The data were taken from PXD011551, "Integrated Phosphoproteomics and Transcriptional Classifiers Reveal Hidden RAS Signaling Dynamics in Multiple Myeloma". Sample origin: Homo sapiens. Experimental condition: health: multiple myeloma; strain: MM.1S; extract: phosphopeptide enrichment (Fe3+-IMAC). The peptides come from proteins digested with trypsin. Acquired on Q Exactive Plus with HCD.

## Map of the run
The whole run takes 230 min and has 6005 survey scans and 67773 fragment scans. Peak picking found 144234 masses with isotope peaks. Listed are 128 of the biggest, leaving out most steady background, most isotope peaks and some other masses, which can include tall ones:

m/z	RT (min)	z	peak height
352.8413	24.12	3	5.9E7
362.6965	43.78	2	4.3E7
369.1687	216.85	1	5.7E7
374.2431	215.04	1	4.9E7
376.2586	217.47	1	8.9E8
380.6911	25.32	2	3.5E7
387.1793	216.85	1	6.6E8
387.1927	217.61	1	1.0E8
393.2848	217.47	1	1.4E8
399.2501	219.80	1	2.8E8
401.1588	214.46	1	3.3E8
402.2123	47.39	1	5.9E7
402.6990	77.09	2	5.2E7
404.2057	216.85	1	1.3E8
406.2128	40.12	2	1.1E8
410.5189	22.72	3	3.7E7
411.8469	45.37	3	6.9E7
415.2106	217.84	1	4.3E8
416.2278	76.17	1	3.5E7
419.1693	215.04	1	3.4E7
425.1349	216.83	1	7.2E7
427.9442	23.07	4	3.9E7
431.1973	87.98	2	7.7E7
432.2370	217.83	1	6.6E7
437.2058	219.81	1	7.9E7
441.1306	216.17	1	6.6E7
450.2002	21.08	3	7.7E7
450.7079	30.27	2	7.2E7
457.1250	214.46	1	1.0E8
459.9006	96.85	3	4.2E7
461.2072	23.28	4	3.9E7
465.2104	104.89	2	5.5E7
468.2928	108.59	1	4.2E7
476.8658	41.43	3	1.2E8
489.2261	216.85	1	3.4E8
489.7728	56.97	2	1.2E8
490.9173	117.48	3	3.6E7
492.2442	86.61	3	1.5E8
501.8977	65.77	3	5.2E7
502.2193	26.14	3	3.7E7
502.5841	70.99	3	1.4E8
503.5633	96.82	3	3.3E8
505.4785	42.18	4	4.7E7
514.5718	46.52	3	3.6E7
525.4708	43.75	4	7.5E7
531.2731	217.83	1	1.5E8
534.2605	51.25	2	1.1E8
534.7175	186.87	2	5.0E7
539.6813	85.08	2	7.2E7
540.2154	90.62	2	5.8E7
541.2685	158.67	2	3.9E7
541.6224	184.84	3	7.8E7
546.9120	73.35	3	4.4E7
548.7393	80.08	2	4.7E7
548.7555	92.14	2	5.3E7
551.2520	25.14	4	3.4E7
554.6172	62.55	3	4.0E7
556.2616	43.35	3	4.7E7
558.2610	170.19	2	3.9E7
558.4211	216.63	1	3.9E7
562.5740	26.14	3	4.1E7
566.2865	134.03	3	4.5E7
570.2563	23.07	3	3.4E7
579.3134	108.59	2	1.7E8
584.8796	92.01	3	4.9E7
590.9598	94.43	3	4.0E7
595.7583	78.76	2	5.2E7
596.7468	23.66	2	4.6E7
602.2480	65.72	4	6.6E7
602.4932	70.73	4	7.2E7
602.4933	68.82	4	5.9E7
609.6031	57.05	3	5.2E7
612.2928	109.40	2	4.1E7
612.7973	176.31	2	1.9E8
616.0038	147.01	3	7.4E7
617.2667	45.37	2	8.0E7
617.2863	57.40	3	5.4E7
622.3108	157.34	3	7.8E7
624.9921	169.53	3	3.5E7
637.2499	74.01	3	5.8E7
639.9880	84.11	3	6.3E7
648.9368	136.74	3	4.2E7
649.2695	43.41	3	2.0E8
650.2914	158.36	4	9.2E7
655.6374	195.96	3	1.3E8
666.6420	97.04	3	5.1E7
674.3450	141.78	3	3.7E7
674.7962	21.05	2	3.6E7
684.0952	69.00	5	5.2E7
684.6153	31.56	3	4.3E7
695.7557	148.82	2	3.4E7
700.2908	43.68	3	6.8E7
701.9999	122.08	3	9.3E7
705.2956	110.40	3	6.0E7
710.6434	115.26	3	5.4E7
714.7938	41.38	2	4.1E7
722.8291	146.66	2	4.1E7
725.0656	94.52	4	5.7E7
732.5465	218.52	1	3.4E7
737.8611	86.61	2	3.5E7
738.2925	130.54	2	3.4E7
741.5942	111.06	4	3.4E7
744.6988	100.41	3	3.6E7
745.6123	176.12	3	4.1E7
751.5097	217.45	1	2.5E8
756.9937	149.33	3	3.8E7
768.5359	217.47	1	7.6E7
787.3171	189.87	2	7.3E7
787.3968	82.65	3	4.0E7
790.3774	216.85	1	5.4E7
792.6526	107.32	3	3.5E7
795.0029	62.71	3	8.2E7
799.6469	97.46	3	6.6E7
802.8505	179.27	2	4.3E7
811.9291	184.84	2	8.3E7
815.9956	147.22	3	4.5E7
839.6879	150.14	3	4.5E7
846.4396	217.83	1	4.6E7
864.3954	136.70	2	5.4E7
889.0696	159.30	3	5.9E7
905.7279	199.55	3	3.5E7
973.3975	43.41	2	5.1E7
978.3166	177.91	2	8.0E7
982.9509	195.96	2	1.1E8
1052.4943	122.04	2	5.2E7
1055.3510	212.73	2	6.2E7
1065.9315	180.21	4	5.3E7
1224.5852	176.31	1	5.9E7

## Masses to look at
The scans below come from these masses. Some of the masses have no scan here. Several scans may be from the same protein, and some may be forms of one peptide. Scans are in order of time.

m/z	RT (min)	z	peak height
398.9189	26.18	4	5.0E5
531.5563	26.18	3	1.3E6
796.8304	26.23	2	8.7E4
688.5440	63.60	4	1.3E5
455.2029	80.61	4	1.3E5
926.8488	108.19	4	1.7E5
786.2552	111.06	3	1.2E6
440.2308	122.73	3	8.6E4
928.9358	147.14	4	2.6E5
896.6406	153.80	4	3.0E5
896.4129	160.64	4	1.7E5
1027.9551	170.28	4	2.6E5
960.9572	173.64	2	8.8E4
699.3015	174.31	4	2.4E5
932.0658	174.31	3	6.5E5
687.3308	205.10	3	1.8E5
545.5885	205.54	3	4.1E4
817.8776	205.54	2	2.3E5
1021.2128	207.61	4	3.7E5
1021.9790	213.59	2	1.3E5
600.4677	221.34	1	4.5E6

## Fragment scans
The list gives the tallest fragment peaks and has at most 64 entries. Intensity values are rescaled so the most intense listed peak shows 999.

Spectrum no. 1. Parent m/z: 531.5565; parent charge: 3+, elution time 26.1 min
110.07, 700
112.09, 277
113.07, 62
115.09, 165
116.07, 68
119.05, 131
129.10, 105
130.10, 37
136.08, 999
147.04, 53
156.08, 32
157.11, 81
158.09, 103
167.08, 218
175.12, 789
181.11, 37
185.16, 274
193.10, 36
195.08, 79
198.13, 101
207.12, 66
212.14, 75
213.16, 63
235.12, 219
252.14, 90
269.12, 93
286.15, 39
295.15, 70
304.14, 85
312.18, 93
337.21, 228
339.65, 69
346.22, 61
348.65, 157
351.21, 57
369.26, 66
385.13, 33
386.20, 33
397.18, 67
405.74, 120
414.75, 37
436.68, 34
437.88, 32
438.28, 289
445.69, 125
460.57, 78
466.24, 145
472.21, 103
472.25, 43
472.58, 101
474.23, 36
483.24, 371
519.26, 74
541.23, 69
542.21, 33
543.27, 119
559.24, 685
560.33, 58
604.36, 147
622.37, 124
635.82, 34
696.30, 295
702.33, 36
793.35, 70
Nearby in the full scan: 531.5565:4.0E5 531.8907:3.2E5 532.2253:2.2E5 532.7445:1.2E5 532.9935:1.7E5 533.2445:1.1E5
Marked peaks:
| m/z | ion |
|---|---|
| 175.12 | y1 +R |
| 312.18 | y2 +H |
| 472.21 | y3 +C(+57.02) |
| 559.24 | y4 +S |
| 696.30 | y5 +H |
| 348.65 | y5++ |
| 793.35 | y6 +P |
| 397.18 | y6++ |
| 213.16 | b2 +LV |
| 369.26 | b3 +R |
| 157.11 | y1-H2O |
| 158.09 | y1-NH3 |
| 295.15 | y2-NH3 |
| 541.23 | y4-H2O |
| 542.21 | y4-NH3 |
| 339.65 | y5-H2O++ |
| 438.28 | b4-H3PO4 |
| 702.33 | b6-H3PO4 |
| 185.16 | a2 |
| 207.12 | PH-CO internal |
| 235.12 | PH internal |
| 385.13 | HSC(+57.02) internal |
| 110.07 | imm(H) |
| 112.09 | imm(R-NH3) |
Candidate: LVRS(+79.97)PS(+79.97)PHSC(+57.02)HR 0.99
Source protein: Tumor necrosis factor alpha-induced protein 3 (TNFAIP3, P21580)

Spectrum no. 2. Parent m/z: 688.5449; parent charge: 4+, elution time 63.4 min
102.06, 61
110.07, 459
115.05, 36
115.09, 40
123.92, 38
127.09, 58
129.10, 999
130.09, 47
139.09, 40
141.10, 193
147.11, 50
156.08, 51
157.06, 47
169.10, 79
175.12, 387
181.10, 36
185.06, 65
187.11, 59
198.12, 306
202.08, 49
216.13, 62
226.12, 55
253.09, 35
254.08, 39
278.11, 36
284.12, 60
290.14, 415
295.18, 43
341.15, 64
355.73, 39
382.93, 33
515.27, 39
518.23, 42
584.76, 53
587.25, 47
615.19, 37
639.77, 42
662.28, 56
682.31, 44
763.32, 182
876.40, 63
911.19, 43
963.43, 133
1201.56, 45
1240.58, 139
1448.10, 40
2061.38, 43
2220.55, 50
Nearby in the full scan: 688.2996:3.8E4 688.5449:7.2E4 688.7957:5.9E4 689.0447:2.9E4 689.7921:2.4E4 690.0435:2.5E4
Marked peaks:
| m/z | ion |
|---|---|
| 175.12 | y1 +R |
| 290.14 | y2 +D |
| 662.28 | y5 +EQD |
| 763.32 | y6 +T |
| 876.40 | y7 +L |
| 963.43 | y8 +S |
| 202.08 | b2 +SN |
| 185.06 | b2-NH3 |
| 682.31 | b7-H2O |
| 284.12 | PAD internal |
| 341.15 | PADG internal |
| 102.06 | imm(E) |
| 110.07 | imm(H) |
Candidate: SNSKPADGPSDSKS(+79.97)PDHSLTEQDDR with an M+1 precursor 0.50 / SNS(+79.97)KPADGPSDSKSPDHSLTEQDDR with an M+1 precursor 0.20 / SNSKPADGPSDS(+79.97)KSPDHSLTEQDDR with an M+1 precursor 0.10 / SNSKPADGPS(+79.97)DSKSPDHSLTEQDDR with an M+1 precursor 0.10
Source protein: Isoform 3 of Formin-1 (FMN1, Q68DA7-3)

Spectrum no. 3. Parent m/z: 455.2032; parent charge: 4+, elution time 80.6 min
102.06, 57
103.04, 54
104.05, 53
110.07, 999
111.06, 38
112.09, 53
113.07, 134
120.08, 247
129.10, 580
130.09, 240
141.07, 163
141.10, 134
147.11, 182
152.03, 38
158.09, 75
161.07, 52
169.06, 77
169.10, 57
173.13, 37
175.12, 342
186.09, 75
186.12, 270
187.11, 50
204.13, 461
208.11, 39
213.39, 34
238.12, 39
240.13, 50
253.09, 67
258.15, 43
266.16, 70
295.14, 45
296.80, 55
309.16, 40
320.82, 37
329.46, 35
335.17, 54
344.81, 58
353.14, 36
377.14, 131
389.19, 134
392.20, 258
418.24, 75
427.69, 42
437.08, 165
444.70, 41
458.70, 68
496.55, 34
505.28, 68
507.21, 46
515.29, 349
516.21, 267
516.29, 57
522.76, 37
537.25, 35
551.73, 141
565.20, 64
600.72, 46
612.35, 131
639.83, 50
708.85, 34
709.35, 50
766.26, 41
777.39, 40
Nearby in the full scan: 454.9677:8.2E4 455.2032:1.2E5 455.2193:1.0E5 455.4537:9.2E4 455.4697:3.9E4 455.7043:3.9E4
Marked peaks:
| m/z | ion |
|---|---|
| 147.11 | y1 +K |
| 204.13 | y2 +G |
| 335.17 | y3 +M |
| 392.20 | y4 +G |
| 505.28 | y5 +I |
| 266.16 | b2 +HK |
| 565.20 | b9++ |
| 377.14 | b9+++ |
| 600.72 | b10++ +A |
| 129.10 | y1-H2O |
| 130.09 | y1-NH3 |
| 186.12 | y2-H2O |
| 187.11 | y2-NH3 |
| 458.70 | b8-H3PO4++ |
| 516.21 | b9-H3PO4++ |
| 551.73 | b10-H3PO4++ |
| 253.09 | HD internal |
| 102.06 | imm(E) |
| 104.05 | imm(M) |
| 110.07 | imm(H) |
Candidate: HKGS(+79.97)EEEHDALIGMGK 0.99
Source protein: Trinucleotide repeat-containing gene 18 protein (TNRC18, O15417)

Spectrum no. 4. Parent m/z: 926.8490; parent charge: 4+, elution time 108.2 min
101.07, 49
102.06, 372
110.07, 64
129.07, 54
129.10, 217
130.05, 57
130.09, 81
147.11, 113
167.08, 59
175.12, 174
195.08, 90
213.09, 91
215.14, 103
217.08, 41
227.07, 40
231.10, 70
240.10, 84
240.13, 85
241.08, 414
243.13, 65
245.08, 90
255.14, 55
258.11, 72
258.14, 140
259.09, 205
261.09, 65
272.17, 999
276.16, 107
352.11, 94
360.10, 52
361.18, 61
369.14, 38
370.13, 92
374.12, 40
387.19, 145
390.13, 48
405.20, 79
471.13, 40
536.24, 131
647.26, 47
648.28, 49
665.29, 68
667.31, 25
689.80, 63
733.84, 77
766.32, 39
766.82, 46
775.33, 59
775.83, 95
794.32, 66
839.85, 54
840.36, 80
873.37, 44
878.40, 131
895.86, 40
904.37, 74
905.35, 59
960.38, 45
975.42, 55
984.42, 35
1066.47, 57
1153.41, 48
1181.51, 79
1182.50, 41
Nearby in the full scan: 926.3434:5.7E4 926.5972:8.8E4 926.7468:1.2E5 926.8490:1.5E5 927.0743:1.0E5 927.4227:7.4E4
Marked peaks:
| m/z | ion |
|---|---|
| 147.11 | y1 +K |
| 276.16 | y2 +E |
| 405.20 | y3 +E |
| 536.24 | y4 +M |
| 665.29 | y5 +E |
| 794.32 | y6 +E |
| 1153.41 | y9 +DDE |
| 243.13 | b2 +LE |
| 667.31 | b6 |
| 1066.47 | b9 +RQD |
| 648.28 | b11++ +ND |
| 129.10 | y1-H2O |
| 130.09 | y1-NH3 |
| 258.14 | y2-H2O |
| 387.19 | y3-H2O |
| 647.26 | y5-H2O |
| 905.35 | y7-H2O |
| 689.80 | b12-H3PO4++ |
| 775.33 | b14-H3PO4++ |
| 839.85 | b15-H3PO4++ |
| 904.37 | b16-H3PO4++ |
| 215.14 | a2 |
| 360.10 | EDD internal |
| 374.12 | EED internal |
| 390.13 | EEM internal |
| 101.07 | imm(Q) |
| 102.06 | imm(E) |
| 110.07 | imm(H) |
| 775.83 | b14-H3PO4++ 13C |
Candidate: LEGTEHRQDNDT(+79.97)GNEEQEEEEDDEEEMEEK with an M+2 precursor 0.95
Source protein: Probable ATP-dependent RNA helicase DDX10 (DDX10, Q13206)

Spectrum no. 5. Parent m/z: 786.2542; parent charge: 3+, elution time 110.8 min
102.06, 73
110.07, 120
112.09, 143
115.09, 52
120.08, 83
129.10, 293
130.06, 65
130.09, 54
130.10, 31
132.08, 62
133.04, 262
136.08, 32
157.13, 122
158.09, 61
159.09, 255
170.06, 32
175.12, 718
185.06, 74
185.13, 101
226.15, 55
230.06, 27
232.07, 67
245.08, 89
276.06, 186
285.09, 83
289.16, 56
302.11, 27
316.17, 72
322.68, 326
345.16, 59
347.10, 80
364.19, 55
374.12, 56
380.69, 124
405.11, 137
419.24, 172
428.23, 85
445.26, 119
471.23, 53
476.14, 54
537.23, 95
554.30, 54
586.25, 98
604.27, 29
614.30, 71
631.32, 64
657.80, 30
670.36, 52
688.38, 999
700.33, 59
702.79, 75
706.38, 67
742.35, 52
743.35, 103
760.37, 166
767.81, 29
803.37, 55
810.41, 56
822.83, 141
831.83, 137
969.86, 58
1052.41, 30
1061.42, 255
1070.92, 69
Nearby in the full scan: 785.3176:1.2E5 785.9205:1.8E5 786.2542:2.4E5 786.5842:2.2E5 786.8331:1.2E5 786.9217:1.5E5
Marked peaks: none made
Candidate: none found

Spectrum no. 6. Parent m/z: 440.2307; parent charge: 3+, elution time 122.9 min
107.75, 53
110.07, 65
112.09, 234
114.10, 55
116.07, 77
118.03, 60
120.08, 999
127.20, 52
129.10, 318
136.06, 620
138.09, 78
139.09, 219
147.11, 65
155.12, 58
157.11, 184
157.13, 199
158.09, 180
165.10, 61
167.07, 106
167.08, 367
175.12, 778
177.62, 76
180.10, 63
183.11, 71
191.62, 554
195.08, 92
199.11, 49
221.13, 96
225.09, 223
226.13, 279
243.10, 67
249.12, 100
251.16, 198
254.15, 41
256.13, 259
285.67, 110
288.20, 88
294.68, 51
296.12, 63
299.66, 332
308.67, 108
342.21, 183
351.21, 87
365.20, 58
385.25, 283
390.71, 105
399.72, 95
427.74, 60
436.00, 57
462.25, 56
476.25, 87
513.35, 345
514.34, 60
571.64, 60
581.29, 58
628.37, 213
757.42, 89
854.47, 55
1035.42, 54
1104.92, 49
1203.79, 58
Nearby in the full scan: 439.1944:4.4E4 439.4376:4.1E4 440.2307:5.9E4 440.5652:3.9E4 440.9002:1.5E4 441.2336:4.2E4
Marked peaks:
| m/z | ion |
|---|---|
| 175.12 | y1 +R |
| 288.20 | y2 +I |
| 385.25 | y3 +P |
| 513.35 | y4 +K |
| 628.37 | y5 +D |
| 757.42 | y6 +E |
| 854.47 | y7 +P |
| 427.74 | y7++ |
| 157.11 | y1-H2O |
| 158.09 | y1-NH3 |
| 462.25 | y8-H3PO4++ |
| 157.13 | a2 |
| 112.09 | imm(R-NH3) |
Candidate: LALS(+79.97)PEDKPIR 0.99
Source protein: Trinucleotide repeat-containing gene 18 protein (TNRC18, O15417)

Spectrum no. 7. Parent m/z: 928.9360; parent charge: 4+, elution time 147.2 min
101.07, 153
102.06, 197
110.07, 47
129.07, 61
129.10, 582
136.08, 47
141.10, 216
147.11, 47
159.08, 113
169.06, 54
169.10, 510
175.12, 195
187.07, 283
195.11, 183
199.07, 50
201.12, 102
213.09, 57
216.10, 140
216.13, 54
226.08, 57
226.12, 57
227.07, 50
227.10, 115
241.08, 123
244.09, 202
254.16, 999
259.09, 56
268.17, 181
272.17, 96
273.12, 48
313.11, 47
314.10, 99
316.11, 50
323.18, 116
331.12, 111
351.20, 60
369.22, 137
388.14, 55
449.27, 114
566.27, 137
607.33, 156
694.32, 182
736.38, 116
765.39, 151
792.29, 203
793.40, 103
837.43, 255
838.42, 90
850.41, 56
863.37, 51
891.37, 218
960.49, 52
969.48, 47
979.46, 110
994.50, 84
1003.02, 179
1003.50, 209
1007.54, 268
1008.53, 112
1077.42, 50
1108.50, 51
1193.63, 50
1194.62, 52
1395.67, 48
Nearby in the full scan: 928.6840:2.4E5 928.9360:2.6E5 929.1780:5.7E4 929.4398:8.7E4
Marked peaks:
| m/z | ion |
|---|---|
| 147.11 | y1 +K |
| 449.27 | y4 +SSK |
| 607.33 | y6 +SA |
| 736.38 | y7 +E |
| 837.43 | y8 +T |
| 1007.54 | y10 +GI |
| 1193.63 | y12 +SV |
| 1003.02 | y20++ |
| 254.16 | b2 +RP |
| 792.29 | b6 |
| 891.37 | b7 +V |
| 1077.42 | b9 +GE |
| 129.10 | y1-H2O |
| 216.13 | y4-H2O++ |
| 994.50 | y20-NH3++ |
| 323.18 | b3-H3PO4 |
| 566.27 | b5-H3PO4 |
| 694.32 | b6-H3PO4 |
| 388.14 | b6-NH3++ |
| 793.40 | b7-H3PO4 |
| 850.41 | b8-H3PO4 |
| 979.46 | b9-H3PO4 |
| 1108.50 | b10-H3PO4 |
| 863.37 | a7 |
| 141.10 | PA-CO internal |
| 159.08 | SA internal |
| 169.06 | GE-H2O internal |
| 169.10 | PA internal |
| 187.07 | GE internal |
| 201.12 | VT internal |
| 216.10 | SQ internal |
| 241.08 | EE-H2O internal |
| 244.09 | QD internal |
| 259.09 | EE internal |
| 268.17 | PAV internal |
| 273.12 | GSQ internal |
| 313.11 | SQD-H2O internal |
| 316.11 | GEE internal |
| 331.12 | SQD internal |
| 101.07 | imm(Q) |
| 102.06 | imm(E) |
Candidate: RPS(+79.97)QDQVGEEGSQDLPAVTNQNSSVGITESASSKK with an M+2 precursor 0.70 / RPS(+79.97)QDQVGEEGSQDLPAVTNQN(+0.98)SSVGITESASSKK with an M+1 precursor 0.10 / anything else 0.20
Source protein: Isoform 3 of Formin-1 (FMN1, Q68DA7-3), if the peptide is right

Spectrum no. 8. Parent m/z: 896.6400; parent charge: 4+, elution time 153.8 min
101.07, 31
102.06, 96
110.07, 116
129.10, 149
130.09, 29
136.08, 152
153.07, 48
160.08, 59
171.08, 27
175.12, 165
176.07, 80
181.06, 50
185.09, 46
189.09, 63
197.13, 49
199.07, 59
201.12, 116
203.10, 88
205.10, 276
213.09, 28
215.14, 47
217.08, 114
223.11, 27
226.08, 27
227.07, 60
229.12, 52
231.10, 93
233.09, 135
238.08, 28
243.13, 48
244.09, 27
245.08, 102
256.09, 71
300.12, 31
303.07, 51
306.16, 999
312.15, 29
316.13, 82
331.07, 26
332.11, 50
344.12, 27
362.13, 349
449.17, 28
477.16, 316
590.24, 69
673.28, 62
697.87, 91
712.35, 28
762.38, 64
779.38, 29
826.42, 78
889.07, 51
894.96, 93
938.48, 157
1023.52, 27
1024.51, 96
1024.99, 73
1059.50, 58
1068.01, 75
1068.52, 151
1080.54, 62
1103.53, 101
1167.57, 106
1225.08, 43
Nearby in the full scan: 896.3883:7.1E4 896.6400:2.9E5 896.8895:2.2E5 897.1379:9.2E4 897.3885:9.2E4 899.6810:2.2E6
Marked peaks:
| m/z | ion |
|---|---|
| 175.12 | y1 +R |
| 306.16 | y2 +M |
| 1023.52 | y9 |
| 1080.54 | y10 +G |
| 697.87 | y13++ +GTR |
| 762.38 | y14++ +E |
| 826.42 | y15++ +K |
| 894.96 | y16++ +H |
| 938.48 | y17++ +S |
| 1024.51 | y19++ +GD |
| 1068.01 | y20++ +S |
| 712.35 | y20+++ |
| 1103.53 | y21++ +A |
| 1167.57 | y23++ +GA |
| 1225.08 | y24++ +D |
| 889.07 | y26+++ +SE |
| 331.07 | b2 +S(+79.97)Y |
| 1059.50 | y20-NH3++ |
| 233.09 | b2-H3PO4 |
| 362.13 | b3-H3PO4 |
| 477.16 | b4-H3PO4 |
| 590.24 | b5-H3PO4 |
| 303.07 | a2 |
| 189.09 | ES-CO internal |
| 197.13 | LT-H2O internal |
| 199.07 | ES-H2O internal |
| 201.12 | DL-CO internal |
| 203.10 | TE-CO internal |
| 213.09 | TE-H2O internal |
| 215.14 | LT internal |
| 217.08 | ES internal |
| 227.07 | ED-H2O internal |
| 229.12 | DL internal |
| 231.10 | TE internal |
| 244.09 | DGA internal |
| 245.08 | ED internal |
| 332.11 | SED internal |
| 102.06 | imm(E) |
| 110.07 | imm(H) |
| 136.08 | imm(Y) |
Candidate: S(+79.97)YEDLTESEDGAASGDSHKEGTRGPPPLPTDMR with an M+1 precursor 0.99
Source protein: Vacuolar fusion protein MON1 homolog A (MON1A, Q86VX9)

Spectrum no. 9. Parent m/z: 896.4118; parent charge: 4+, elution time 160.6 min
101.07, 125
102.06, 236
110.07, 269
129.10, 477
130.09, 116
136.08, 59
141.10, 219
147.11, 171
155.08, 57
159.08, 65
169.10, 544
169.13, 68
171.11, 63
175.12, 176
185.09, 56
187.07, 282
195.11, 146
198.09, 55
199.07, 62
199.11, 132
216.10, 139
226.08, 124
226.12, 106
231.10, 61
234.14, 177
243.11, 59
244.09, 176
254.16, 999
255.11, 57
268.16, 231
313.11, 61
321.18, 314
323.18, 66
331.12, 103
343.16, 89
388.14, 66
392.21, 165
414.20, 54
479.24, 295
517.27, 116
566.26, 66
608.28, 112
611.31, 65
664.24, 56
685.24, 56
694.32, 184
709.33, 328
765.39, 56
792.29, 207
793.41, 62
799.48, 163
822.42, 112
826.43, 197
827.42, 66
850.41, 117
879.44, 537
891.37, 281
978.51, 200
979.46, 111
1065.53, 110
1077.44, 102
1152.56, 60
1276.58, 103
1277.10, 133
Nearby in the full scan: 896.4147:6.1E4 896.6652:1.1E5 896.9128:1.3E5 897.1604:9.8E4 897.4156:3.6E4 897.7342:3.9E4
Marked peaks:
| m/z | ion |
|---|---|
| 147.11 | y1 +K |
| 234.14 | y2 +S |
| 321.18 | y3 +S |
| 392.21 | y4 +A |
| 479.24 | y5 +S |
| 608.28 | y6 +E |
| 709.33 | y7 +T |
| 822.42 | y8 +I |
| 879.44 | y9 +G |
| 978.51 | y10 +V |
| 1065.53 | y11 +S |
| 1152.56 | y12 +S |
| 254.16 | b2 +RP |
| 664.24 | b5 +S(+79.97)QD |
| 792.29 | b6 +Q |
| 891.37 | b7 +V |
| 1077.44 | b9 +GE |
| 129.10 | y1-H2O |
| 130.09 | y1-NH3 |
| 323.18 | b3-H3PO4 |
| 566.26 | b5-H3PO4 |
| 694.32 | b6-H3PO4 |
| 388.14 | b6-NH3++ |
| 793.41 | b7-H3PO4 |
| 850.41 | b8-H3PO4 |
| 979.46 | b9-H3PO4 |
| 141.10 | PA-CO internal |
| 159.08 | SA internal |
| 169.10 | PA internal |
| 171.11 | AV internal |
| 187.07 | GE internal |
| 198.09 | SQ-H2O internal |
| 216.10 | SQ internal |
| 231.10 | TE internal |
| 243.11 | NQ internal |
| 244.09 | QD internal |
| 268.16 | PAV internal |
| 313.11 | SQD-H2O internal |
| 331.12 | SQD internal |
| 414.20 | QVGE internal |
| 611.31 | PAVTNQ internal |
| 101.07 | imm(Q) |
| 102.06 | imm(E) |
Candidate: RPS(+79.97)QDQVGEEGSQDLPAVTNQNSSVGITESASSK 0.99
Source protein: Isoform 3 of Formin-1 (FMN1, Q68DA7-3)

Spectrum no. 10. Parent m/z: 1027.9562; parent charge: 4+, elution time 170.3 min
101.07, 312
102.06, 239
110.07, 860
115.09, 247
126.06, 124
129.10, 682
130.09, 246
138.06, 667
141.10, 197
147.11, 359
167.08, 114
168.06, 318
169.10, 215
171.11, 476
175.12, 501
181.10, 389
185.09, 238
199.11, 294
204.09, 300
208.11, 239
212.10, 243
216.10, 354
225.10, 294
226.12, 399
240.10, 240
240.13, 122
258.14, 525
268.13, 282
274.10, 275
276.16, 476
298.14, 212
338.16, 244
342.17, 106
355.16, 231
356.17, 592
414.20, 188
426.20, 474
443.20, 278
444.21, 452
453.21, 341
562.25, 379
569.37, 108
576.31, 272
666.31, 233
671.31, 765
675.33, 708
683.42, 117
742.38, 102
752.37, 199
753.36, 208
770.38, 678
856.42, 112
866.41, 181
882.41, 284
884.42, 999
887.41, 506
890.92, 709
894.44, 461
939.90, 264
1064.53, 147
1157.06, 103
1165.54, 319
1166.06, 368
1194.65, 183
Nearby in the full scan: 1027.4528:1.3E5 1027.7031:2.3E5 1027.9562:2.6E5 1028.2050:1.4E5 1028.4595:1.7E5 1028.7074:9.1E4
Marked peaks:
| m/z | ion |
|---|---|
| 147.11 | y1 +K |
| 276.16 | y2 +E |
| 562.25 | y5 +GND |
| 675.33 | y6 +L |
| 887.41 | y8 +PD |
| 444.21 | y8++ |
| 356.17 | b3 +AFH |
| 443.20 | b4 +S |
| 671.31 | b6 +LD |
| 770.38 | b7 +V |
| 884.42 | b8 +N |
| 129.10 | y1-H2O |
| 130.09 | y1-NH3 |
| 258.14 | y2-H2O |
| 890.92 | y17-H3PO4++ |
| 338.16 | b3-H2O |
| 752.37 | b7-H2O |
| 866.41 | b8-H2O |
| 742.38 | a7 |
| 171.11 | GL internal |
| 181.10 | PT-H2O internal |
| 199.11 | PT internal |
| 212.10 | NP internal |
| 216.10 | SQ internal |
| 225.10 | HS internal |
| 226.12 | PQ internal |
| 355.16 | PQE internal |
| 414.20 | PTSQ internal |
| 426.20 | DVNP internal |
| 453.21 | HSLD internal |
| 101.07 | imm(Q) |
| 102.06 | imm(E) |
| 110.07 | imm(H) |
Candidate: AFHSLDVNPTSQQDDSSNGLDPQEAGSRVS(+79.97)PDLGNDEK with an M+2 precursor 0.70 / AFHSLDVNPTSQQDDSSNGLDPQEAGS(+79.97)RVSPDLGNDEK with an M+2 precursor 0.15 / anything else 0.15
Source protein: Isoform 3 of Formin-1 (FMN1, Q68DA7-3)

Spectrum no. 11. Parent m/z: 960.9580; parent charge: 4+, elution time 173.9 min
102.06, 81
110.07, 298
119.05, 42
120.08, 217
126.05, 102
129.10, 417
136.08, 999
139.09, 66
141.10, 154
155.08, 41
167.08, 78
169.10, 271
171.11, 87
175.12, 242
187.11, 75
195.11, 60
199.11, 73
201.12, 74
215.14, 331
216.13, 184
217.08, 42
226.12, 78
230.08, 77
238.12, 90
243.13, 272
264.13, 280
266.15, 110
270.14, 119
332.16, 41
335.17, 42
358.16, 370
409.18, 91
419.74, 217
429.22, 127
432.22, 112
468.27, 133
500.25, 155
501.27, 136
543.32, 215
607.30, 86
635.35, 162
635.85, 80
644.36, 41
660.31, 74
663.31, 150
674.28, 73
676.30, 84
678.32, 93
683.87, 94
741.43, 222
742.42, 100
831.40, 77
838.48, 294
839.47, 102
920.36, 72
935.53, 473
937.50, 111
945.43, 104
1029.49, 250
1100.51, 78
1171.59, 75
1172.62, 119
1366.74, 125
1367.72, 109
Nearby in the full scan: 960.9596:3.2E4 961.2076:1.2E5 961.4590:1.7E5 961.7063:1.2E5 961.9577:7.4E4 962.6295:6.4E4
Marked peaks:
| m/z | ion |
|---|---|
| 175.12 | y1 +R |
| 543.32 | y5 |
| 741.43 | y7 +PT |
| 838.48 | y8 +P |
| 419.74 | y8++ |
| 935.53 | y9 +P |
| 468.27 | y9++ |
| 243.13 | b2 +LE |
| 358.16 | b3 +D |
| 937.50 | b9 |
| 1171.59 | b11 +YA |
| 635.35 | y13-H3PO4++ |
| 1366.74 | y14-H3PO4 |
| 683.87 | y14-H3PO4++ |
| 215.14 | a2 |
| 141.10 | PA-CO internal |
| 155.08 | PG internal |
| 169.10 | PA internal |
| 171.11 | GI internal |
| 187.11 | VS internal |
| 195.11 | PP internal |
| 199.11 | TP internal |
| 216.13 | SK internal |
| 266.15 | PPA internal |
| 270.14 | PAT internal |
| 332.16 | PAY internal |
| 409.18 | PSSH internal |
| 500.25 | PPAYA internal |
| 102.06 | imm(E) |
| 110.07 | imm(H) |
| 136.08 | imm(Y) |
Candidate: LEDVSKPPAYAYPATPSSHPTS(+79.97)PPPAS(+79.97)PPPTPGITR 0.35 / LEDVSKPPAYAYPAT(+79.97)PSSHPTSPPPAS(+79.97)PPPTPGITR 0.25 / LEDVSKPPAYAYPATPS(+79.97)SHPTSPPPAS(+79.97)PPPTPGITR 0.10 / LEDVSKPPAYAYPATPSS(+79.97)HPTSPPPAS(+79.97)PPPTPGITR 0.10 / anything else 0.20
Source protein: Trinucleotide repeat-containing gene 18 protein (TNRC18, O15417), if the peptide is right

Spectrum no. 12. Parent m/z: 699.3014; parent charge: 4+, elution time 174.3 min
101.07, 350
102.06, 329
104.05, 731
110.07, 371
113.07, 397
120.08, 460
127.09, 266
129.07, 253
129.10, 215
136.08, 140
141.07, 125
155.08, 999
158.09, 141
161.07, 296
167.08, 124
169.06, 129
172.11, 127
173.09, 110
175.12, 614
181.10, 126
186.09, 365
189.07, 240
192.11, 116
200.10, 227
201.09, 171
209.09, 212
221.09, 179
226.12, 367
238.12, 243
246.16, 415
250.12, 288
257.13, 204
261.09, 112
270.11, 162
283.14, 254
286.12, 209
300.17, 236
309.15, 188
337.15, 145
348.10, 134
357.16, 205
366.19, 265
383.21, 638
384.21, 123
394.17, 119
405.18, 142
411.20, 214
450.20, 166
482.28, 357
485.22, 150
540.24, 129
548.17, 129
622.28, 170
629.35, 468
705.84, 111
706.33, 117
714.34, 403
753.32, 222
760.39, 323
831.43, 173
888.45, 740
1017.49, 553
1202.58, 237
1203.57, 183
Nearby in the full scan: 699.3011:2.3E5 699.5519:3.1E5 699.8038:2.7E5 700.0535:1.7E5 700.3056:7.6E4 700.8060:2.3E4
Marked peaks:
| m/z | ion |
|---|---|
| 175.12 | y1 +R |
| 246.16 | y2 +A |
| 383.21 | y3 +H |
| 192.11 | y3++ |
| 482.28 | y4 +V |
| 629.35 | y5 +F |
| 760.39 | y6 +M |
| 831.43 | y7 +A |
| 888.45 | y8 +G |
| 1017.49 | y9 +E |
| 1202.58 | y11 +GQ |
| 714.34 | y14++ +PGA |
| 201.09 | b2 +AE |
| 158.09 | y1-NH3 |
| 366.19 | y3-NH3 |
| 705.84 | y14-NH3++ |
| 270.11 | b3-H3PO4 |
| 548.17 | b5-H2O |
| 622.28 | b7-H3PO4 |
| 753.32 | b8-H3PO4 |
| 173.09 | a2 |
| 127.09 | PG-CO internal |
| 129.07 | GA internal |
| 155.08 | PG internal |
| 161.07 | GM-CO internal |
| 172.11 | AQ-CO internal |
| 186.09 | QG internal |
| 189.07 | GM internal |
| 200.10 | AQ internal |
| 226.12 | PGA internal |
| 257.13 | AQG internal |
| 261.09 | ME internal |
| 283.14 | PGAG internal |
| 286.12 | PGM internal |
| 357.16 | PGMA internal |
| 411.20 | PGAGQ internal |
| 485.22 | PGMAQ internal |
| 540.24 | PGAGQE internal |
| 101.07 | imm(Q) |
| 102.06 | imm(E) |
| 104.05 | imm(M) |
| 110.07 | imm(H) |
| 120.08 | imm(F) |
Candidate: AES(+79.97)PTPGMAQGMEPGAGQEGAMFVHAR 0.85 / AESPT(+79.97)PGMAQGMEPGAGQEGAMFVHAR 0.10
Source protein: Vacuolar fusion protein MON1 homolog A (MON1A, Q86VX9)

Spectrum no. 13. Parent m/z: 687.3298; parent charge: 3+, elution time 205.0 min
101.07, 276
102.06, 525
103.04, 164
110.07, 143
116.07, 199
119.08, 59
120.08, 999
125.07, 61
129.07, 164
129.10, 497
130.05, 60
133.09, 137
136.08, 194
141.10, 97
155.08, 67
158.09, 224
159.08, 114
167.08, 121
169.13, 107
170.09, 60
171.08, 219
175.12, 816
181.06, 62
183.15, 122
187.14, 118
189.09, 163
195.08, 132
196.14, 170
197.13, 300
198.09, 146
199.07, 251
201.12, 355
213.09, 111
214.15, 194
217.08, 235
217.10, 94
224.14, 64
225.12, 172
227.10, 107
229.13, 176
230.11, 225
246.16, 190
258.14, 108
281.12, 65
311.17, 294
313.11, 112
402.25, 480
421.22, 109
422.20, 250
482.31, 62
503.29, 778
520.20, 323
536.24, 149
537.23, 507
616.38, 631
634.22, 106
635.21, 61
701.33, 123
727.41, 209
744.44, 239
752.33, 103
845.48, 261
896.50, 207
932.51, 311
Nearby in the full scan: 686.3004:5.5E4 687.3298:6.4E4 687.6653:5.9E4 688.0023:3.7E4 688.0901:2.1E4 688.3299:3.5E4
Marked peaks:
| m/z | ion |
|---|---|
| 175.12 | y1 +R |
| 246.16 | y2 +A |
| 402.25 | y4 +GV |
| 503.29 | y5 +T |
| 616.38 | y6 +L |
| 744.44 | y7 +Q |
| 845.48 | y8 +T |
| 932.51 | y9 +S |
| 158.09 | y1-NH3 |
| 229.13 | y2-NH3 |
| 727.41 | y7-NH3 |
| 224.14 | b2-H2O |
| 225.12 | b2-NH3 |
| 311.17 | b3-H3PO4 |
| 634.22 | b5-H2O |
| 635.21 | b5-NH3 |
| 701.33 | b6-H3PO4 |
| 101.07 | a1 |
| 214.15 | a2 |
| 159.08 | TG internal |
| 171.08 | ST-H2O internal |
| 189.09 | ST internal |
| 199.07 | SE-H2O internal |
| 201.12 | LS internal |
| 217.08 | SE internal |
| 230.11 | TQ internal |
| 258.14 | TGV internal |
| 102.06 | imm(E) |
| 120.08 | imm(F) |
Candidate: QIS(+79.97)QDFSELSTQLTGVAR 0.99
Source protein: Vacuolar fusion protein MON1 homolog A (MON1A, Q86VX9)

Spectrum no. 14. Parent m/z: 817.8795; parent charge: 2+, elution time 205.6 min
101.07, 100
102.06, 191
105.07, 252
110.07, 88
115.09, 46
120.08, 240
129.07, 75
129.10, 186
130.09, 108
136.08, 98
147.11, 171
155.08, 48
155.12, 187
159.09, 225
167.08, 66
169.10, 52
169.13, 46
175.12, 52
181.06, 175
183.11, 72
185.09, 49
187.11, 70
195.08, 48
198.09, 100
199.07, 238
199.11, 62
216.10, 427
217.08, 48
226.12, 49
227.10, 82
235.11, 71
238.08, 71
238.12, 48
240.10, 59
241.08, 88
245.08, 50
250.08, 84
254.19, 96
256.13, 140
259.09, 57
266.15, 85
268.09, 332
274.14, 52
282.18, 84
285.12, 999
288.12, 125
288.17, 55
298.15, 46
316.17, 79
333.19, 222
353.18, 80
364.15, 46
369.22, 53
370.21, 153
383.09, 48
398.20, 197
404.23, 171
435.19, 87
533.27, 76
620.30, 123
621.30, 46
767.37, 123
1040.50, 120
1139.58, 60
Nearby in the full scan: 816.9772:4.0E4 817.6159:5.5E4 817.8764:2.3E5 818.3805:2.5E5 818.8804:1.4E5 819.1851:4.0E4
Marked peaks:
| m/z | ion |
|---|---|
| 147.11 | y1 +K |
| 333.19 | y2 +W |
| 404.23 | y3 +A |
| 533.27 | y4 +E |
| 620.30 | y5 +S |
| 767.37 | y6 +F |
| 1040.50 | y9 +SSV |
| 1139.58 | y10 +V |
| 216.10 | b2 +SQ |
| 383.09 | b3 +S(+79.97) |
| 129.10 | y1-H2O |
| 130.09 | y1-NH3 |
| 316.17 | y2-NH3 |
| 198.09 | b2-H2O |
| 199.07 | b2-NH3 |
| 285.12 | b3-H3PO4 |
| 398.20 | b4-H3PO4 |
| 169.10 | VS-H2O internal |
| 187.11 | VS internal |
| 217.08 | SE internal |
| 235.11 | FS internal |
| 256.13 | VSS-H2O internal |
| 274.14 | VSS internal |
| 288.12 | SEA internal |
| 364.15 | FSE internal |
| 435.19 | FSEA internal |
| 101.07 | imm(Q) |
| 102.06 | imm(E) |
| 120.08 | imm(F) |
| 159.09 | imm(W) |
Candidate: SQS(+79.97)IVSSVFSEAWK 0.99
Source protein: Ras-associated and pleckstrin homology domains-containing protein 1 (RAPH1, Q70E73)

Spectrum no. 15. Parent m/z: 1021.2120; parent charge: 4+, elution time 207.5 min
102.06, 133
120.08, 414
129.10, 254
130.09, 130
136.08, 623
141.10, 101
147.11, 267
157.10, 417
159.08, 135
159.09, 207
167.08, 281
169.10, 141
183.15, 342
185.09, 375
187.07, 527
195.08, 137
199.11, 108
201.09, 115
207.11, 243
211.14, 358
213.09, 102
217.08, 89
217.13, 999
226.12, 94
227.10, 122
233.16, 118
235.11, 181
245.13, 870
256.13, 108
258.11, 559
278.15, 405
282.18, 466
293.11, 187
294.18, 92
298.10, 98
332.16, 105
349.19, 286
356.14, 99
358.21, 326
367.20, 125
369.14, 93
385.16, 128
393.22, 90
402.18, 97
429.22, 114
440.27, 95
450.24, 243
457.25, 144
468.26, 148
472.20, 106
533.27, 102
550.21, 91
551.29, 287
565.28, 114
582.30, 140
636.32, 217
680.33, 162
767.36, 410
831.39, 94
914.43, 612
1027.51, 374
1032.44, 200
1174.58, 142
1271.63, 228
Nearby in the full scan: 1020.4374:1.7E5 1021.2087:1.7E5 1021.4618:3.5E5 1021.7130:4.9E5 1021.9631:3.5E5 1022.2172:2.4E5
Marked peaks:
| m/z | ion |
|---|---|
| 147.11 | y1 +K |
| 278.15 | y2 +M |
| 349.19 | y3 +A |
| 450.24 | y4 +T |
| 551.29 | y5 +T |
| 680.33 | y6 +E |
| 767.36 | y7 +S |
| 914.43 | y8 +F |
| 1027.51 | y9 +L |
| 1174.58 | y10 +F |
| 1271.63 | y11 +P |
| 636.32 | y11++ |
| 187.07 | b2 +GE |
| 258.11 | b3 +A |
| 550.21 | b5 +YE |
| 831.39 | b8 +PLA |
| 129.10 | y1-H2O |
| 130.09 | y1-NH3 |
| 332.16 | y3-NH3 |
| 533.27 | y5-H2O |
| 159.08 | a2 |
| 141.10 | AP-CO internal |
| 169.10 | AP internal |
| 183.15 | PL-CO internal |
| 199.11 | PT internal |
| 201.09 | EA internal |
| 207.11 | AY-CO internal |
| 211.14 | PL internal |
| 217.08 | ES internal |
| 217.13 | PF-CO internal |
| 227.10 | EP internal |
| 235.11 | AY internal |
| 245.13 | PF internal |
| 256.13 | SAP internal |
| 282.18 | PLA internal |
| 293.11 | YE internal |
| 356.14 | PEE internal |
| 358.21 | PFL internal |
| 367.20 | APPT internal |
| 582.30 | PLAWN internal |
| 102.06 | imm(E) |
| 120.08 | imm(F) |
| 136.08 | imm(Y) |
| 159.09 | imm(W) |
Candidate: GEAYEPLAWNPEESTGGPHSAPPTAPS(+79.97)PFLFSETTAMK 0.25 / GEAYEPLAWNPEES(+79.97)TGGPHSAPPTAPSPFLFSETTAMK 0.25 / GEAYEPLAWNPEESTGGPHS(+79.97)APPTAPSPFLFSETTAMK 0.15 / GEAYEPLAWNPEEST(+79.97)GGPHSAPPTAPSPFLFSETTAMK 0.10 / anything else 0.25
Source protein: Tumor necrosis factor alpha-induced protein 3 (TNFAIP3, P21580), if the peptide is right

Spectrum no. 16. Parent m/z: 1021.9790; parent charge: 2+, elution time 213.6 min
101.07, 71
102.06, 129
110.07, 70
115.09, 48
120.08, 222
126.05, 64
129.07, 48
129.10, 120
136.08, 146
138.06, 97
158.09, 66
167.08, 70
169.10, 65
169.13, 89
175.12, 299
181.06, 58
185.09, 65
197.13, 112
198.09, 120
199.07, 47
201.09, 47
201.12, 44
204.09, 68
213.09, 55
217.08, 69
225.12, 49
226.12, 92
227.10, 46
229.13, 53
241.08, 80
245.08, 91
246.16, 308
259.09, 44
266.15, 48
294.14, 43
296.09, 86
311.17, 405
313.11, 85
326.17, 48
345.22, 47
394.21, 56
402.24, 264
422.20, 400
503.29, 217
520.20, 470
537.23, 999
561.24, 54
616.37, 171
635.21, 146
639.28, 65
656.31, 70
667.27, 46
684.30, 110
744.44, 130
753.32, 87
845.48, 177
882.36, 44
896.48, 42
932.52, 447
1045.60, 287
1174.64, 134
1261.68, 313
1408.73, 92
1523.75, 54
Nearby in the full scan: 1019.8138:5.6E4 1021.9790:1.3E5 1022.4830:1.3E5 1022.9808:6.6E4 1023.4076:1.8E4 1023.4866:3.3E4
Against scan 13, the neutral mass is about 17.02 Da lighter. Shared peaks include scan 13's y1, y2, y4, y5, y6, y7, y8 and y9.
Marked peaks:
| m/z | ion |
|---|---|
| 175.12 | y1 +R |
| 246.16 | y2 +A |
| 345.22 | y3 +V |
| 402.24 | y4 +G |
| 503.29 | y5 +T |
| 616.37 | y6 +L |
| 744.44 | y7 +Q |
| 845.48 | y8 +T |
| 932.52 | y9 +S |
| 1045.60 | y10 +L |
| 1174.64 | y11 +E |
| 1261.68 | y12 +S |
| 1408.73 | y13 +F |
| 1523.75 | y14 +D |
| 225.12 | b2 +(-17.03)-QI |
| 635.21 | b5 +S(+79.97)QD |
| 158.09 | y1-NH3 |
| 229.13 | y2-NH3 |
| 294.14 | b3-H3PO4 |
| 422.20 | b4-H3PO4 |
| 537.23 | b5-H3PO4 |
| 684.30 | b6-H3PO4 |
| 197.13 | a2 |
| 199.07 | SE-H2O internal |
| 201.12 | LS internal |
| 217.08 | SE internal |
| 101.07 | imm(Q) |
| 102.06 | imm(E) |
| 120.08 | imm(F) |
Candidate: (-17.03)-QIS(+79.97)QDFSELSTQLTGVAR 0.99
Source protein: Vacuolar fusion protein MON1 homolog A (MON1A, Q86VX9)

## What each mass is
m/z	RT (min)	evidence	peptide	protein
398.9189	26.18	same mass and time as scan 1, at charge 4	LVRS(+79.97)PS(+79.97)PHSC(+57.02)HR	TNFAIP3
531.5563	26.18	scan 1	LVRS(+79.97)PS(+79.97)PHSC(+57.02)HR	TNFAIP3
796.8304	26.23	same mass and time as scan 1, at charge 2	LVRS(+79.97)PS(+79.97)PHSC(+57.02)HR	TNFAIP3
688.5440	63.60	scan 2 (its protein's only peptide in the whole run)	SNSKPADGPSDSKS(+79.97)PDHSLTEQDDR with an M+1 precursor (site uncertain)	FMN1 (rests on one peptide)
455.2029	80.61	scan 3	HKGS(+79.97)EEEHDALIGMGK	TNRC18
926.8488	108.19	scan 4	LEGTEHRQDNDT(+79.97)GNEEQEEEEDDEEEMEEK with an M+2 precursor	DDX10
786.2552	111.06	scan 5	unknown	-
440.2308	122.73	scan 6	LALS(+79.97)PEDKPIR	TNRC18
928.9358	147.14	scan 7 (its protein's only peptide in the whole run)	RPS(+79.97)QDQVGEEGSQDLPAVTNQNSSVGITESASSKK with an M+2 precursor (uncertain)	FMN1, if the peptide is right (rests on one peptide)
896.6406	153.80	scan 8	S(+79.97)YEDLTESEDGAASGDSHKEGTRGPPPLPTDMR with an M+1 precursor	MON1A
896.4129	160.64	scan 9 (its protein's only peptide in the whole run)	RPS(+79.97)QDQVGEEGSQDLPAVTNQNSSVGITESASSK	FMN1 (rests on one peptide)
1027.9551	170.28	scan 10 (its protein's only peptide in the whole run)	AFHSLDVNPTSQQDDSSNGLDPQEAGSRVS(+79.97)PDLGNDEK with an M+2 precursor (site uncertain)	FMN1 (rests on one peptide)
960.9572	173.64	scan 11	LEDVSKPPAYAYPATPSSHPTS(+79.97)PPPAS(+79.97)PPPTPGITR (only a guess)	TNRC18, if the peptide is right
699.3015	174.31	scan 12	AES(+79.97)PTPGMAQGMEPGAGQEGAMFVHAR (site uncertain)	MON1A
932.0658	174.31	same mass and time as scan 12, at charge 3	AES(+79.97)PTPGMAQGMEPGAGQEGAMFVHAR (site uncertain)	MON1A
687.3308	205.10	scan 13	QIS(+79.97)QDFSELSTQLTGVAR	MON1A
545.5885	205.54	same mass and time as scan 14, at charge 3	SQS(+79.97)IVSSVFSEAWK	RAPH1
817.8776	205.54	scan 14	SQS(+79.97)IVSSVFSEAWK	RAPH1
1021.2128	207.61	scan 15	GEAYEPLAWNPEESTGGPHSAPPTAPS(+79.97)PFLFSETTAMK (only a guess)	TNFAIP3, if the peptide is right
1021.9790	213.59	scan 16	(-17.03)-QIS(+79.97)QDFSELSTQLTGVAR	MON1A
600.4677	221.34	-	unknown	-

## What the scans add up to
- Scans 2, 9 and 10: 3 peptides of Isoform 3 of Formin-1 (FMN1, Q68DA7-3). These scans cover residues 59-96, 229-262 and 445-469 of its 503 residues. Scan 7 may belong here too.
- Scans 3 and 6: 2 peptides of Trinucleotide repeat-containing gene 18 protein (TNRC18, O15417). These scans cover residues 1124-1134 and 1576-1591 of its 2968 residues. Scan 11 may belong here too.
- Scans 8, 12, 13 and 16: 3 peptides of Vacuolar fusion protein MON1 homolog A (MON1A, Q86VX9). These scans cover residues 126-203 of its 652 residues.